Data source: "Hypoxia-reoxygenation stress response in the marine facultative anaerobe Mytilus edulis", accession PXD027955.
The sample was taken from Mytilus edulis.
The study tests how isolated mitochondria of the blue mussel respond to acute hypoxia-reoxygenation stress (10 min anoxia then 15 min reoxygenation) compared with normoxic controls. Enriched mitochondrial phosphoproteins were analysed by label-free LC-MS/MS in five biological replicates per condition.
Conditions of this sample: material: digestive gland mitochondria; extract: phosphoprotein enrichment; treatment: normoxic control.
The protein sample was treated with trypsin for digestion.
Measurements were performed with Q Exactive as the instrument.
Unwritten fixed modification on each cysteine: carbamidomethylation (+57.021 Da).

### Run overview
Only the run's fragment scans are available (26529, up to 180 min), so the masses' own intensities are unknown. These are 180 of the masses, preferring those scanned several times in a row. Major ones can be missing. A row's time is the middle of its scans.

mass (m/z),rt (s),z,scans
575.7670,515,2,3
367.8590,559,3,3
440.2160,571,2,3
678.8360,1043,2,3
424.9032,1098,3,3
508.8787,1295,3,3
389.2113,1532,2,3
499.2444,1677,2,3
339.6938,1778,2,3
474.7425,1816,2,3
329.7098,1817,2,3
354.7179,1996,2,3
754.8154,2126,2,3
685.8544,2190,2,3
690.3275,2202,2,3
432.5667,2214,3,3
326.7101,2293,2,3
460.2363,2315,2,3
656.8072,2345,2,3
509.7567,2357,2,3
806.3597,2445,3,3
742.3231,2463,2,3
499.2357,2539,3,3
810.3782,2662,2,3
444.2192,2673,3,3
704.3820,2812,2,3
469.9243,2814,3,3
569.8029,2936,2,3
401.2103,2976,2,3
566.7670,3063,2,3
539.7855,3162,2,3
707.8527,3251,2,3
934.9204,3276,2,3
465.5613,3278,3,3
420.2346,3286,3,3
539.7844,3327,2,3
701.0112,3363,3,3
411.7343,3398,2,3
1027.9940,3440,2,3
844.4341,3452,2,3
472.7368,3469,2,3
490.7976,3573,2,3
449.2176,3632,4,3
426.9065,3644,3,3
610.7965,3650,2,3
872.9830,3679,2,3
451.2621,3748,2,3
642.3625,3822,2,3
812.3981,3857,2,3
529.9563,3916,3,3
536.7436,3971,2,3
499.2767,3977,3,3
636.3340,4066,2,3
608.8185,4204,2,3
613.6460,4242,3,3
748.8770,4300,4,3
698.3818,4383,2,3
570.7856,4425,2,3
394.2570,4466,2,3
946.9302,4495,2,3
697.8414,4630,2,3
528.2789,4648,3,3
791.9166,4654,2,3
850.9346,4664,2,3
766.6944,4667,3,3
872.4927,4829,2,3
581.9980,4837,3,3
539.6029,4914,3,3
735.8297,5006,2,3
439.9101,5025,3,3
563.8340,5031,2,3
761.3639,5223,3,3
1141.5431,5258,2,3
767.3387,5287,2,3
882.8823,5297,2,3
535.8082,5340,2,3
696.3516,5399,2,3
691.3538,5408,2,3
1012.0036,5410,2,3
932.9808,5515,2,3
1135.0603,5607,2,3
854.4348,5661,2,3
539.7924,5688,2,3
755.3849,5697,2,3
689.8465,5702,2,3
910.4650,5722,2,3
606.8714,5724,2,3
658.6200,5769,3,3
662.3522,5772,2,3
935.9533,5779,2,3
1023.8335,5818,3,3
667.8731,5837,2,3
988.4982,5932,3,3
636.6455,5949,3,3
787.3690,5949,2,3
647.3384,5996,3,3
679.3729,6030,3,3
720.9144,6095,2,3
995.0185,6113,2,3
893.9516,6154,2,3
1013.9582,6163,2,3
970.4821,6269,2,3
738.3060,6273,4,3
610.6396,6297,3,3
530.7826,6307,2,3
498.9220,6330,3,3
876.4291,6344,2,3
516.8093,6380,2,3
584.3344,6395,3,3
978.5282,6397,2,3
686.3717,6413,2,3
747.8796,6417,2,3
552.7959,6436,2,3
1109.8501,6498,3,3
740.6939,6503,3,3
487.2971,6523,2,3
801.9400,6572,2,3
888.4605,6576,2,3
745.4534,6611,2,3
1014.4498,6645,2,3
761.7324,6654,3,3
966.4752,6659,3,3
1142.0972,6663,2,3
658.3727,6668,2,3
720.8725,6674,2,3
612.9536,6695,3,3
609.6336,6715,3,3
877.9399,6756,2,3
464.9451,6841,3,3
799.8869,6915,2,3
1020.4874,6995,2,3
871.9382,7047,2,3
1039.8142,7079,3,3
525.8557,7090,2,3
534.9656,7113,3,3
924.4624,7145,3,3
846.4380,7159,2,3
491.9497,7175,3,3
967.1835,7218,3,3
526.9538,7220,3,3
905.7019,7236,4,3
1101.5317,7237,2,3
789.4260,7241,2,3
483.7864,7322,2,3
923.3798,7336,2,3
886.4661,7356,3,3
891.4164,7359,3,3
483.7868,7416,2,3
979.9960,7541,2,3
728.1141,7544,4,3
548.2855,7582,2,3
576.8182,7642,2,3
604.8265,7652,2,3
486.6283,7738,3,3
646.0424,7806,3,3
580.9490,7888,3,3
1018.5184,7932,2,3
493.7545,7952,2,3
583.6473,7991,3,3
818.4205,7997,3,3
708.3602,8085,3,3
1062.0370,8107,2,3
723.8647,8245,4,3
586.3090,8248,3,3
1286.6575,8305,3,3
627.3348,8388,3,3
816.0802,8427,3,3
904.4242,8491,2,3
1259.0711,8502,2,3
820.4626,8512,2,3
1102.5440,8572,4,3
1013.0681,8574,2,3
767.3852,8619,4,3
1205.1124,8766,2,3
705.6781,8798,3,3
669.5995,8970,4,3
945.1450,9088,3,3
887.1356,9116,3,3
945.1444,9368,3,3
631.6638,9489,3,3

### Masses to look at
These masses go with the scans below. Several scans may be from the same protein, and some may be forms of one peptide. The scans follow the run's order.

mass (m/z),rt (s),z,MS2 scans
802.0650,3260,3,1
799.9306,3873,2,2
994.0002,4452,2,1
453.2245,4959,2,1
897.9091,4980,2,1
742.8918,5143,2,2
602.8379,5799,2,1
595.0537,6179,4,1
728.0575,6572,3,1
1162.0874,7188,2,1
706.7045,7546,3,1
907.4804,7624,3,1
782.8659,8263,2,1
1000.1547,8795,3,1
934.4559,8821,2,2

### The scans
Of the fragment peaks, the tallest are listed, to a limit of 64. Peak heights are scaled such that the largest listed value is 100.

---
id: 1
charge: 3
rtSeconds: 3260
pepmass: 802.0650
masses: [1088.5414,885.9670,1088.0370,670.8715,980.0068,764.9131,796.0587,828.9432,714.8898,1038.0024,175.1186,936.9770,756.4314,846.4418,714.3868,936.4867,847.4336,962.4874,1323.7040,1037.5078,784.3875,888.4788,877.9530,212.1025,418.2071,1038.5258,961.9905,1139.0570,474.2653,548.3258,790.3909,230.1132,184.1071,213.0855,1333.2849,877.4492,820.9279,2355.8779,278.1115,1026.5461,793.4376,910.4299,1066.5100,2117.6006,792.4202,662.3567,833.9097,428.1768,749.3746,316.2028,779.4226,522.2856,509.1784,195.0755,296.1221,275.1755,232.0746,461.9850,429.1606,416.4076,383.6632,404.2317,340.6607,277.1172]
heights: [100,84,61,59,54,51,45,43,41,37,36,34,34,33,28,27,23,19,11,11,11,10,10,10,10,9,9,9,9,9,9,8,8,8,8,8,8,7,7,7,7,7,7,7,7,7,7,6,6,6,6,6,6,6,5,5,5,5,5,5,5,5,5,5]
Peptide: QTTDSTNQTSPTVRPQNLPYR
Confidence in the match: 99%
Ions assigned:
y(1): 175.1186
b(2)-18: 212.1025
b(2)-17: 213.0855
b(2): 230.1132
y(3)-17: 418.2071
b(4)-18: 428.1768
b(4)-17: 429.1606
y(8)^2: 522.2856
y(4): 548.3258
y(5): 662.3567
y(11)^2: 670.8715
y(12)^2: 714.3868
y(12)^2 13C: 714.8898
y(13)^2: 764.9131
precursor-18^3: 796.0587
y(14)^2: 828.9432
y(15)-17^2: 877.4492
y(15)-17^2 13C: 877.9530
y(15)^2: 885.9670
y(16)^2: 936.4867
y(17)^2: 980.0068
y(8)-17: 1026.5461
y(18)^2: 1037.5078
y(19)^2: 1088.0370
y(19)^2 13C: 1088.5414
y(11)-17: 1323.7040

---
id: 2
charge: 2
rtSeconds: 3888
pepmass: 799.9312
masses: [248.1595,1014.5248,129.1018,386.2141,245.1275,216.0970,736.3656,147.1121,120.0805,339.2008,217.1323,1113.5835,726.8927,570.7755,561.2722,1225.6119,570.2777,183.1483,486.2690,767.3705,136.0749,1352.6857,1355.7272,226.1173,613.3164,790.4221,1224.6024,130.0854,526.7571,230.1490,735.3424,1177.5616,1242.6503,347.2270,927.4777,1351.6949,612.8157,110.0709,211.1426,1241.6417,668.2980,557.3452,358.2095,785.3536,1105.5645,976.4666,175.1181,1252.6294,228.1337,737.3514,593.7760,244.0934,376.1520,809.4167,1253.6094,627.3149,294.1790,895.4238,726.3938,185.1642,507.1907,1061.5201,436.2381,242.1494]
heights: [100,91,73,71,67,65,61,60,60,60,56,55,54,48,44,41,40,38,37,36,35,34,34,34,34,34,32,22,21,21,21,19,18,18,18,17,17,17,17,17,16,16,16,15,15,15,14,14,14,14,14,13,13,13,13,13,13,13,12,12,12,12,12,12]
Peptide: FPIQVSHNESLVTK
Confidence in the match: 99%
Ions assigned:
immonium H: 110.0709
immonium F: 120.0805
y(1)-18: 129.1018
y(1)-17: 130.0854
y(1): 147.1121
PI-28 internal: 183.1483
PI internal: 211.1426
NE-28 internal: 216.0970
a(2): 217.1323
QV internal: 228.1337
y(2)-18: 230.1490
IQ internal: 242.1494
NE internal: 244.0934
b(2): 245.1275
y(2): 248.1595
PIQ internal: 339.2008
y(3): 347.2270
b(3): 358.2095
b(4): 486.2690
b(9)^2: 526.7571
b(10)-18^2: 561.2722
b(10)^2: 570.2777
b(10)^2 13C: 570.7755
y(11)-17^2: 612.8157
y(13)^2: 726.3938
y(7): 790.4221
y(8): 927.4777
y(9): 1014.5248
y(10): 1113.5835
y(11): 1241.6417
y(11) 13C: 1242.6503
b(11): 1252.6294
b(12): 1351.6949

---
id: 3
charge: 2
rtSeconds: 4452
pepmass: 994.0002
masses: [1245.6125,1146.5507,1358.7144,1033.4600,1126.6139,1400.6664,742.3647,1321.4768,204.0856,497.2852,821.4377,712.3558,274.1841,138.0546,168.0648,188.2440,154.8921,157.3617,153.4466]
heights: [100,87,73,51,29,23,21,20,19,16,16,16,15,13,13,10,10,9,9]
Peptide: AANEDKIVINNCELEVR
Confidence in the match: 90%
Ions assigned:
y(2): 274.1841
b(7): 742.3647
y(8): 1033.4600
y(9): 1146.5507
y(10): 1245.6125

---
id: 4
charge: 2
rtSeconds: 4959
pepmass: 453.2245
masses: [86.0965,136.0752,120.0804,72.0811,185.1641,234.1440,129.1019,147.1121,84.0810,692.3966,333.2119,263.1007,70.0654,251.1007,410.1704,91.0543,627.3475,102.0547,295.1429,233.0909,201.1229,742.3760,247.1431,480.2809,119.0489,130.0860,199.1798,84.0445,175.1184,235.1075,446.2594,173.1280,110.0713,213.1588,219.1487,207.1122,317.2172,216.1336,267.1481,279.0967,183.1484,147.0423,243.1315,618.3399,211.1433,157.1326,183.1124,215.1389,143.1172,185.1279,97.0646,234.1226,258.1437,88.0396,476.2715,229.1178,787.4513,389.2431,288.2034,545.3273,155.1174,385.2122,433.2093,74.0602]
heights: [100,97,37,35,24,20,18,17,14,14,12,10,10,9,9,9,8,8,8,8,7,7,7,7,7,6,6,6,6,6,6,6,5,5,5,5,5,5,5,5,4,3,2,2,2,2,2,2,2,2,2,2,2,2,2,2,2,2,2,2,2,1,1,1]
Peptide: YDFFVSK
Confidence in the match: 99%
Ions assigned:
immonium V: 72.0811
immonium K-17: 84.0810
immonium D: 88.0396
immonium F: 120.0804
y(1)-18: 129.1019
y(1)-17: 130.0860
immonium Y: 136.0752
y(1): 147.1121
y(2)-18: 216.1336
FV-28 internal: 219.1487
y(2): 234.1440
DF-28 internal: 235.1075
FV internal: 247.1431
a(2): 251.1007
DF internal: 263.1007
FF-28 internal: 267.1481
b(2): 279.0967
FF internal: 295.1429
y(3): 333.2119
DFF internal: 410.1704
y(4): 480.2809
y(5): 627.3475
y(6): 742.3760

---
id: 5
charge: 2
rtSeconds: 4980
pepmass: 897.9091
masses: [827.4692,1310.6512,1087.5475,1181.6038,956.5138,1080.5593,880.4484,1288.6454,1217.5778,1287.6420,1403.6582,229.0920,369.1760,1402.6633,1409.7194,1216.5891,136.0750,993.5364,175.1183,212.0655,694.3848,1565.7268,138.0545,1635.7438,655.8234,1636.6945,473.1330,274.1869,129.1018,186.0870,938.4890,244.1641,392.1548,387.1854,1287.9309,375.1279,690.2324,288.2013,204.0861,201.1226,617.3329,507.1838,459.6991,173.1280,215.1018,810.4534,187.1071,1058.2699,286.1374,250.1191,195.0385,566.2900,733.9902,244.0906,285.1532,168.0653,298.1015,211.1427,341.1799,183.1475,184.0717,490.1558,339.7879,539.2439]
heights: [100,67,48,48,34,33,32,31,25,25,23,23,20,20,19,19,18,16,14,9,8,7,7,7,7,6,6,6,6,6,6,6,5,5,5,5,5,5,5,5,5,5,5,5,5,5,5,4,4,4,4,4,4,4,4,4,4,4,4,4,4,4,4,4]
Peptide: NNYDAEMEPLNTNLR selected as M+1
Confidence in the match: 99%
Ions assigned:
immonium Y: 136.0750
y(1): 175.1183
PL-28 internal: 183.1475
PL internal: 211.1427
b(2)-17: 212.0655
b(2): 229.0920
y(2): 288.2013
b(3)-17: 375.1279
b(3): 392.1548
b(4)-17: 490.1558
b(4): 507.1838
y(5): 617.3329
b(6)-17: 690.2324
y(7)-17: 810.4534
y(7): 827.4692
y(8)-18: 938.4890
y(8): 956.5138
y(9): 1087.5475
y(10): 1216.5891
y(11): 1287.6420
y(11) 13C: 1288.6454
y(12): 1402.6633
y(12) 13C: 1403.6582
y(13): 1565.7268

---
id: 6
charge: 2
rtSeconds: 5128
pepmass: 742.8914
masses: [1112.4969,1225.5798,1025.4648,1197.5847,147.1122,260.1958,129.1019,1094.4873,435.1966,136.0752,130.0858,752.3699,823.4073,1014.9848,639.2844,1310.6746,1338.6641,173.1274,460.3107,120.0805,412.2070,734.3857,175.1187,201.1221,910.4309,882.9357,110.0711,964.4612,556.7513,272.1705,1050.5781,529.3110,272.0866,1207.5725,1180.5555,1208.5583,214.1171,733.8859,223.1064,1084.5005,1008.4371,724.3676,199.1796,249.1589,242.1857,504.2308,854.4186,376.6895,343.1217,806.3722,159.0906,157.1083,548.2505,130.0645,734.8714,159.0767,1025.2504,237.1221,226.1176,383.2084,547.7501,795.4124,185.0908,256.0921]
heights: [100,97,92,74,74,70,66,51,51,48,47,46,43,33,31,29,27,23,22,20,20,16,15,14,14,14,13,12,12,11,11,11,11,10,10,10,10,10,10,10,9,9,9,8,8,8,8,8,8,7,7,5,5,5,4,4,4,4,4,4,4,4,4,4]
Peptide: RYDGFLASDSIIK
Confidence in the match: 99%
Ions assigned:
immonium F: 120.0805
y(1)-18: 129.1019
y(1)-17: 130.0858
immonium Y: 136.0752
y(1): 147.1122
AS internal: 159.0767
SI-28 internal: 173.1274
SI internal: 201.1221
y(2)-18: 242.1857
y(2): 260.1958
b(6)^2: 376.6895
b(7)^2: 412.2070
b(3): 435.1966
y(4): 460.3107
b(9)-18^2: 504.2308
b(10)-18^2: 547.7501
b(10)-18^2 13C: 548.2505
b(10)^2: 556.7513
b(5): 639.2844
precursor-18^2: 733.8859
precursor-18^2 13C: 734.3857
b(6): 752.3699
a(7): 795.4124
b(7)-17: 806.3722
b(7): 823.4073
b(8): 910.4309
b(9)-17: 1008.4371
b(9): 1025.4648
y(10): 1050.5781
a(10): 1084.5005
b(10)-18: 1094.4873
b(10): 1112.4969
a(11): 1197.5847
b(11)-18: 1207.5725
b(11)-17: 1208.5583
b(11): 1225.5798
a(12): 1310.6746
b(12): 1338.6641

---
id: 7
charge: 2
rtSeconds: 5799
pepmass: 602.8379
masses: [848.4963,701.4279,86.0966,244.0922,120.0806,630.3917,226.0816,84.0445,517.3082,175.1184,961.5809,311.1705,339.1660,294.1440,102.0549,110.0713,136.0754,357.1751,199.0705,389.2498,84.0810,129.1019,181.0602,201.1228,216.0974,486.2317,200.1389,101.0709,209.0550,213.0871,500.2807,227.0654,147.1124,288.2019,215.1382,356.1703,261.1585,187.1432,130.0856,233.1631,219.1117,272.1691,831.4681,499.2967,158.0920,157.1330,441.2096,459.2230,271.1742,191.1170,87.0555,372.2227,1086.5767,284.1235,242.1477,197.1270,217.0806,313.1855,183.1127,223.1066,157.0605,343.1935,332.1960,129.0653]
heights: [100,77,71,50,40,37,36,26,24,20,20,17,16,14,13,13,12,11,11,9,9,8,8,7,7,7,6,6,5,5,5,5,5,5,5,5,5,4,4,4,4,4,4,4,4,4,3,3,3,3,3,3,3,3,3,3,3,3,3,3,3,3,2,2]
Peptide: ENIFAIQTLR
Confidence in the match: 99%
Ions assigned:
immonium E-18: 84.0445
immonium L/I: 86.0966
immonium N: 87.0555
immonium Q: 101.0709
a(1): 102.0549
immonium F: 120.0806
y(1)-17: 158.0920
y(1): 175.1184
TL-28 internal: 187.1432
FA-28 internal: 191.1170
TL-18 internal: 197.1270
TL internal: 215.1382
a(2): 216.0974
FA internal: 219.1117
b(2)-18: 226.0816
b(2)-17: 227.0654
IF-28 internal: 233.1631
IQ internal: 242.1477
b(2): 244.0922
IF internal: 261.1585
y(2)-17: 271.1742
y(2): 288.2019
AIQ internal: 313.1855
IFA internal: 332.1960
b(3)-18: 339.1660
b(3): 357.1751
y(3)-17: 372.2227
y(3): 389.2498
b(4)-18: 486.2317
y(4)-18: 499.2967
y(4)-17: 500.2807
y(4): 517.3082
y(5): 630.3917
y(6): 701.4279
y(7)-17: 831.4681
y(7): 848.4963
y(8): 961.5809

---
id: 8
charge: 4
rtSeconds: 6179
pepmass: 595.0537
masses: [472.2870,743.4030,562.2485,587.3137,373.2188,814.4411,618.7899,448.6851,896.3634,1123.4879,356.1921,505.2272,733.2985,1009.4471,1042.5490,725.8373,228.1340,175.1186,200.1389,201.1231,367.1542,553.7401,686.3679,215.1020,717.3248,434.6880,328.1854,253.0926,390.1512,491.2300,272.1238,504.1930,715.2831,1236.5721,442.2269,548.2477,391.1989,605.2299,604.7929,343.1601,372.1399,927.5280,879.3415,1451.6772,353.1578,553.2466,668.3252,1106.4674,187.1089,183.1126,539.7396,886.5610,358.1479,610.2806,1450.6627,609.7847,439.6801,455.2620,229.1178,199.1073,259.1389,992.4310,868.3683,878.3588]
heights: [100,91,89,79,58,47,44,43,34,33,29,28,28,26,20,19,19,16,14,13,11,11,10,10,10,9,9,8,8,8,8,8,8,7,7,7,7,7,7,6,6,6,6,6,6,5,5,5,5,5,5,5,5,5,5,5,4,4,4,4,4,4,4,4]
Peptide: DHHNTQYLNIVDIAGVDVPTR
Confidence in the match: 99%
Ions assigned:
y(1): 175.1186
VD-28 internal: 187.1089
PT internal: 199.1073
DI-28 internal: 201.1231
VD internal: 215.1020
y(4)-17^2: 228.1340
DI internal: 229.1178
b(2): 253.0926
y(2)-17: 259.1389
GVD internal: 272.1238
IVD internal: 328.1854
AGVD internal: 343.1601
HNT internal: 353.1578
y(3)-17: 356.1921
b(6)-18^2: 358.1479
b(6)^2: 367.1542
b(3)-18: 372.1399
y(3): 373.2188
b(3): 390.1512
YLN internal: 391.1989
b(7)-18^2: 439.6801
NIVD internal: 442.2269
b(7)^2: 448.6851
y(4)-17: 455.2620
y(4): 472.2870
b(4): 504.1930
b(8)^2: 505.2272
b(9)-18^2: 553.2466
b(9)-17^2: 553.7401
b(9)^2: 562.2485
y(5): 587.3137
b(10)-18^2: 609.7847
b(10)-17^2: 610.2806
b(10)^2: 618.7899
b(11)^2: 668.3252
b(6)-18: 715.2831
b(12)-17^2: 717.3248
b(12)^2: 725.8373
b(6): 733.2985
y(7): 743.4030
y(8): 814.4411
a(7): 868.3683
b(7)-18: 878.3588
b(7)-17: 879.3415
b(7): 896.3634
y(9): 927.5280
b(8): 1009.4471
y(10): 1042.5490
b(9)-17: 1106.4674
b(9): 1123.4879
b(10): 1236.5721
b(12): 1450.6627
b(12) 13C: 1451.6772

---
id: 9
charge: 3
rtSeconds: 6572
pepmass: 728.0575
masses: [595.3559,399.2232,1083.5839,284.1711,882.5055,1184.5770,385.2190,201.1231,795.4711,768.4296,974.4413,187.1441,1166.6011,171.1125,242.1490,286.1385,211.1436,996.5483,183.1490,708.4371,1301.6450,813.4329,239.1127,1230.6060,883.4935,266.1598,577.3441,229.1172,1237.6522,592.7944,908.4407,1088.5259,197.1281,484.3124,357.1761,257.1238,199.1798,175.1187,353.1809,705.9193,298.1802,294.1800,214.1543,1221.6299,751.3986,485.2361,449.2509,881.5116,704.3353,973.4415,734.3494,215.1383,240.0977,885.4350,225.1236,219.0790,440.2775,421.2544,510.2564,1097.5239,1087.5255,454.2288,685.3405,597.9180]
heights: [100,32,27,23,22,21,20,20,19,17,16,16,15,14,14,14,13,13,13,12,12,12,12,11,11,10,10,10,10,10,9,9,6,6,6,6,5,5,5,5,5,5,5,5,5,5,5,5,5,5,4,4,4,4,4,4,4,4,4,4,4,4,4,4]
Peptide: LGLDLQQLAM(ox)SNSSLPLTHK
Confidence in the match: 99%
Ions assigned:
b(2): 171.1125
LP-28 internal: 183.1490
LT-28 internal: 187.1441
LT-18 internal: 197.1281
SL internal: 201.1231
LP internal: 211.1436
LQ-28 internal: 214.1543
LT internal: 215.1383
AM(ox) internal: 219.0790
LD internal: 229.1172
TH internal: 239.1127
LQ internal: 242.1490
QQ internal: 257.1238
y(2)-18: 266.1598
y(2): 284.1711
GLD internal: 286.1385
y(5)^2: 298.1802
DLQ internal: 357.1761
y(3): 385.2190
b(4): 399.2232
PLTH internal: 449.2509
DLQQ internal: 485.2361
y(5)-18: 577.3441
y(5): 595.3559
y(6): 708.4371
b(7)-17: 751.3986
b(7): 768.4296
y(7): 795.4711
b(8): 881.5116
y(8): 882.5055
y(9): 996.5483
y(10): 1083.5839
y(11): 1230.6060
y(12)-64: 1237.6522
y(12): 1301.6450

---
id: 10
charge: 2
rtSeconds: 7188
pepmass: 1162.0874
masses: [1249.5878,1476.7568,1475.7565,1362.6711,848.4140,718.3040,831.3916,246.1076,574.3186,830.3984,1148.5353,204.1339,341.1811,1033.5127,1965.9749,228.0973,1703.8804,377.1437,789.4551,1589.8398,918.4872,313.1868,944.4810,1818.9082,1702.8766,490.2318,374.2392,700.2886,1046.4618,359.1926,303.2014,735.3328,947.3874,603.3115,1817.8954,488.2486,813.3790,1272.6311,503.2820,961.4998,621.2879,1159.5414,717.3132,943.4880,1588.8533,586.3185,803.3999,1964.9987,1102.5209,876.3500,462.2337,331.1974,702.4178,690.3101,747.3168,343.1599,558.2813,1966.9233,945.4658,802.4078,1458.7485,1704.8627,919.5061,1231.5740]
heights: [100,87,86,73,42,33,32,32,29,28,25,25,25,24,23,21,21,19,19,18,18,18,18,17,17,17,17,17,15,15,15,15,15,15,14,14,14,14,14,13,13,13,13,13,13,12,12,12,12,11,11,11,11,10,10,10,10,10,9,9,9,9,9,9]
Peptide: SGTIFDNILITDDESKAEAVGK
Confidence in the match: 75%
Other candidates: another sequence or form, probability 25%
Ions assigned:
y(2): 204.1339
b(3)-18: 228.0973
b(3): 246.1076
y(3): 303.2014
a(4): 331.1974
b(4)-18: 341.1811
DNI internal: 343.1599
b(4): 359.1926
y(4): 374.2392
FDN internal: 377.1437
b(5)-18: 488.2486
IFDN internal: 490.2318
y(5): 503.2820
y(6): 574.3186
b(6): 621.2879
y(7): 702.4178
b(7)-18: 717.3132
b(7)-17: 718.3040
b(7): 735.3328
y(8): 789.4551
b(8)-18: 830.3984
b(8)-17: 831.3916
b(8): 848.4140
y(9): 918.4872
b(9)-18: 943.4880
b(9)-17: 944.4810
b(9): 961.4998
y(10): 1033.5127
y(11): 1148.5353
y(12)-18: 1231.5740
y(12): 1249.5878
b(12)-18: 1272.6311
y(13): 1362.6711
y(14): 1475.7565
y(14) 13C: 1476.7568
y(15): 1588.8533
y(16): 1702.8766
y(16) 13C: 1703.8804
y(17): 1817.8954
y(17) 13C: 1818.9082
y(18): 1964.9987

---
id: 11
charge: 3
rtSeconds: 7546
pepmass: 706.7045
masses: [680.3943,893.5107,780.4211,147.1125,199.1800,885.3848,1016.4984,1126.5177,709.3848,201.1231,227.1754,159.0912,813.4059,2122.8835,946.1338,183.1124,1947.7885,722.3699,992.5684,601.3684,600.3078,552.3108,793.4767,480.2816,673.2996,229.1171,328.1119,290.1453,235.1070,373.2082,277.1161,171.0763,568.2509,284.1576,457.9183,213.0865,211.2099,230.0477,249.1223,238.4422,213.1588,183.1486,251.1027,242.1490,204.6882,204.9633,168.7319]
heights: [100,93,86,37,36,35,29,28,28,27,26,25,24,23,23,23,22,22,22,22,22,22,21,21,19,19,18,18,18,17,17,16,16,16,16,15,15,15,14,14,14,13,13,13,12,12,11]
Peptide: LLESDDPDLQVLATQSFVK
Confidence in the match: 99%
Ions assigned:
y(1): 147.1125
a(2): 199.1800
b(2): 227.1754
DDP internal: 328.1119
y(4): 480.2816
y(10)-17^2: 552.3108
b(6): 673.2996
y(6): 709.3848
y(7): 780.4211
b(8): 885.3848
y(8): 893.5107
y(9): 992.5684
b(10): 1126.5177

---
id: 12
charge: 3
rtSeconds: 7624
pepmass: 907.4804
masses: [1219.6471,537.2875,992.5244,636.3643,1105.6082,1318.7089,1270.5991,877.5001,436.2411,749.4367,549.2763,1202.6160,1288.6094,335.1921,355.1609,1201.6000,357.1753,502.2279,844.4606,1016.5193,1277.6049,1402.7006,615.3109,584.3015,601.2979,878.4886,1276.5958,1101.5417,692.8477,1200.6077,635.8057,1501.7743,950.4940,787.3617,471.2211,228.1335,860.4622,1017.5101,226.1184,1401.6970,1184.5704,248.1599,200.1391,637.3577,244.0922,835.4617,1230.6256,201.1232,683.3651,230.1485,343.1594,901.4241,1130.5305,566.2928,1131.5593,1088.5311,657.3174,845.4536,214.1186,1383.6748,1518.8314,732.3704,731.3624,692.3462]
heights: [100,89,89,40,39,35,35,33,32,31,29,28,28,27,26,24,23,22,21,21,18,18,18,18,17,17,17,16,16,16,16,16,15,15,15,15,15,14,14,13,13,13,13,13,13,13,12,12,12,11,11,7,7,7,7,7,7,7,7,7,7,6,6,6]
Peptide: KTPQEFLGDNASLVNLDQLVTTSTK selected as M+1
Confidence in the match: 99%
Ions assigned:
SL internal: 201.1232
VN internal: 214.1186
PQ internal: 226.1184
b(4)^2: 228.1335
b(2): 230.1485
DQ internal: 244.0922
y(2): 248.1599
y(3): 335.1921
NLD internal: 343.1594
PQE internal: 355.1609
LDQ internal: 357.1753
y(4): 436.2411
NLDQ internal: 471.2211
PQEF internal: 502.2279
y(5): 537.2875
b(5)-18: 566.2928
b(5): 584.3015
b(11)^2: 601.2979
PQEFL internal: 615.3109
b(12)-18^2: 635.8057
y(6): 636.3643
b(13)-18^2: 692.3462
b(13)-17^2: 692.8477
b(6): 731.3624
b(6) 13C: 732.3704
y(7): 749.4367
b(7): 844.4606
y(8)-17: 860.4622
y(8): 877.5001
y(9): 992.5244
b(9): 1016.5193
y(10): 1105.6082
b(10): 1130.5305
b(11)-17: 1184.5704
b(11): 1201.6000
y(11)-17: 1202.6160
y(11): 1219.6471
b(12)-18: 1270.5991
b(12): 1288.6094
y(12): 1318.7089
b(13)-18: 1383.6748
b(13): 1401.6970
b(13) 13C: 1402.7006
y(14): 1518.8314

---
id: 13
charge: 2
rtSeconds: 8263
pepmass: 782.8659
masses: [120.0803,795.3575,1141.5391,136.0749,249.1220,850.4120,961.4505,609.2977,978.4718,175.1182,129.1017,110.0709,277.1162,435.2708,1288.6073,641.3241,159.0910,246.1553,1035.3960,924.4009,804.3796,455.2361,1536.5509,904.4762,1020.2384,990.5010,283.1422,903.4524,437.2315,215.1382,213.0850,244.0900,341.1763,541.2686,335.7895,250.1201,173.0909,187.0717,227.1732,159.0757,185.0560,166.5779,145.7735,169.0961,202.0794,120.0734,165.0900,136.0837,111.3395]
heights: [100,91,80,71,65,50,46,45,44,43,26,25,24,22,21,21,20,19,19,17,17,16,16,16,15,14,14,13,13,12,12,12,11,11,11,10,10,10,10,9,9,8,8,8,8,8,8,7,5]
Peptide: EFFYQNWDFIR
Confidence in the match: 99%
Ions assigned:
immonium F: 120.0803
immonium Y: 136.0749
immonium W: 159.0910
y(1): 175.1182
a(2): 249.1220
b(2): 277.1162
y(3): 435.2708
y(6): 850.4120
y(7)-17: 961.4505
y(7): 978.4718
y(8): 1141.5391
y(9): 1288.6073

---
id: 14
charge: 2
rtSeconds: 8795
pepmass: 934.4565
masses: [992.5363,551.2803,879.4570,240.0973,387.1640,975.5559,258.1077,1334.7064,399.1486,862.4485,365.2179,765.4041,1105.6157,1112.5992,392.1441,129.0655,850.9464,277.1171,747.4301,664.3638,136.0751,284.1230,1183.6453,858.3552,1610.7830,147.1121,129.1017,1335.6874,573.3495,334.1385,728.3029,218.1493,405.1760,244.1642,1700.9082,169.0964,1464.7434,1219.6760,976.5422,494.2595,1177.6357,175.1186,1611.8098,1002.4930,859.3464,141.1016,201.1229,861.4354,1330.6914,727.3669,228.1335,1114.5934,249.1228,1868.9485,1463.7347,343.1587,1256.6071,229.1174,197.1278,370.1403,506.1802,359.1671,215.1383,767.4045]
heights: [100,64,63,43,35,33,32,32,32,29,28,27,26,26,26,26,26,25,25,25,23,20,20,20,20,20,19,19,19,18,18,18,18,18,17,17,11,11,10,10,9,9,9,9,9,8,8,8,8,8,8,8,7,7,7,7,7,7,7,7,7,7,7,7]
Peptide: EQFEDNIINTIGEFAK
Confidence in the match: 99%
Ions assigned:
y(1)-18: 129.1017
y(1): 147.1121
TI-18 internal: 197.1278
y(2)-17: 201.1229
TI internal: 215.1383
y(2): 218.1493
NI internal: 228.1335
b(2)-18: 240.0973
FE-28 internal: 249.1228
b(2): 258.1077
FE internal: 277.1171
GEF internal: 334.1385
DNI internal: 343.1587
y(3): 365.2179
b(3)-18: 387.1640
FED internal: 392.1441
b(3): 405.1760
y(4): 494.2595
y(5): 551.2803
y(6): 664.3638
y(7): 765.4041
b(7)-18: 858.3552
b(7)-17: 859.3464
y(8)-18: 861.4354
y(8): 879.4570
y(9): 992.5363
y(10): 1105.6157
y(11): 1219.6760
y(12): 1334.7064
y(13): 1463.7347
y(13) 13C: 1464.7434
y(14): 1610.7830

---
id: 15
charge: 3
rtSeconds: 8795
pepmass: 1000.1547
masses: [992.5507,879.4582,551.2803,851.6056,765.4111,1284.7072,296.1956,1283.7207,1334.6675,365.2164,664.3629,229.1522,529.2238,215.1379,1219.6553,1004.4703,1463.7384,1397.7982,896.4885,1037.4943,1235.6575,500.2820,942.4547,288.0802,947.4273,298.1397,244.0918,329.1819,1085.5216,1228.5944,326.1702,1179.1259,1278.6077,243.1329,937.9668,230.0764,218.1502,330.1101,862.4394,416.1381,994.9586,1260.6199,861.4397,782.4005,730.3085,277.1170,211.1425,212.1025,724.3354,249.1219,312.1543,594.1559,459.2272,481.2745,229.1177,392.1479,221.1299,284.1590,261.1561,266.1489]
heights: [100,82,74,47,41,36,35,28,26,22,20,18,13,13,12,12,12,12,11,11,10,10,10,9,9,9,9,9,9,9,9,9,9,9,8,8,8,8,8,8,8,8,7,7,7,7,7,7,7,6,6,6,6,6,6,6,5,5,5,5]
Relative to scan 14, this peptide measures about 1130.54 Da heavier. Recurring here: scan 14's y(3), y(5), y(6), y(7), y(8), y(9), y(11) and y(13).
Peptide: LSIETNDETKEQFEDNIINTIGEFAK
Confidence in the match: 90%
Ions assigned:
TI internal: 215.1379
y(2): 218.1502
ND internal: 230.0764
IE internal: 243.1329
FE-28 internal: 249.1219
FE internal: 277.1170
b(3)-18: 296.1956
INT internal: 329.1819
y(3): 365.2164
FED internal: 392.1479
y(5): 551.2803
y(6): 664.3629
y(7): 765.4111
y(8)-18: 861.4397
y(8)-17: 862.4394
y(8): 879.4582
b(16)^2: 947.4273
y(9): 992.5507
b(17)-18^2: 994.9586
y(11): 1219.6553
b(11): 1260.6199
y(22)^2: 1278.6077
y(13): 1463.7384

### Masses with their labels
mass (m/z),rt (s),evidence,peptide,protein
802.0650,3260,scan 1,QTTDSTNQTSPTVRPQNLPYR,"NADH dehydrogenase [ubiquinone] iron-sulfur protein 3, mitochondrial (A0A8S3PMQ7)"
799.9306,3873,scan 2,FPIQVSHNESLVTK,RP-L10Ae (A0A8S3R1D1)
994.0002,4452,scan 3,AANEDKIVINNCELEVR,LA (A0A8S3V785)
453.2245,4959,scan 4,YDFFVSK,EFR3 (A0A8S3TLF2)
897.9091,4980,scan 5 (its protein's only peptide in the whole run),NNYDAEMEPLNTNLR selected as M+1,Uncharacterized protein (A0A8S3QL15) (rests on one peptide)
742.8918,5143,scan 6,RYDGFLASDSIIK,RP-L10Ae (A0A8S3R1D1)
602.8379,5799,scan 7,ENIFAIQTLR,EPN (A0A8S3PRM5)
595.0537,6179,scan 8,DHHNTQYLNIVDIAGVDVPTR,"NADH dehydrogenase [ubiquinone] iron-sulfur protein 3, mitochondrial (A0A8S3PMQ7)"
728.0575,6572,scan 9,LGLDLQQLAM(ox)SNSSLPLTHK,EFR3 (A0A8S3TLF2)
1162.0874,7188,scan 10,SGTIFDNILITDDESKAEAVGK (uncertain),-
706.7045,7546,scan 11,LLESDDPDLQVLATQSFVK,EFR3 (A0A8S3TLF2)
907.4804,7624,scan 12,KTPQEFLGDNASLVNLDQLVTTSTK selected as M+1,EPN (A0A8S3PRM5)
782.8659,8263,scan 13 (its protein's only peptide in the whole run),EFFYQNWDFIR,"Aminopeptidase Ey,Puromycin-sensitive aminopeptidase-like protein,Aminopeptidase N (A0A8S3PQB5) (rests on one peptide)"
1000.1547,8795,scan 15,LSIETNDETKEQFEDNIINTIGEFAK,EFR3 (A0A8S3TLF2)
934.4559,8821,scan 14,EQFEDNIINTIGEFAK,EFR3 (A0A8S3TLF2)

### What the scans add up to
- Scans 1 and 8: 2 peptides of NADH dehydrogenase [ubiquinone] iron-sulfur protein 3, mitochondrial (MEDL_313, A0A8S3PMQ7). These scans cover residues 36-56 and 103-123 of its 265 residues.
- Scans 2 and 6: 2 peptides of RP-L10Ae (MEDL_15486, A0A8S3R1D1). These scans cover residues 50-62 and 78-91 of its 161 residues.
- Scans 4, 9, 11, 14 and 15: 5 peptides of EFR3 (MEDL_44785, A0A8S3TLF2). These scans cover residues 105-123, 138-144, 369-394 and 564-583 of its 711 residues.
- Scans 7 and 12: 2 peptides of EPN (MEDL_1906, A0A8S3PRM5). These scans cover residues 96-105 and 452-476 of its 542 residues.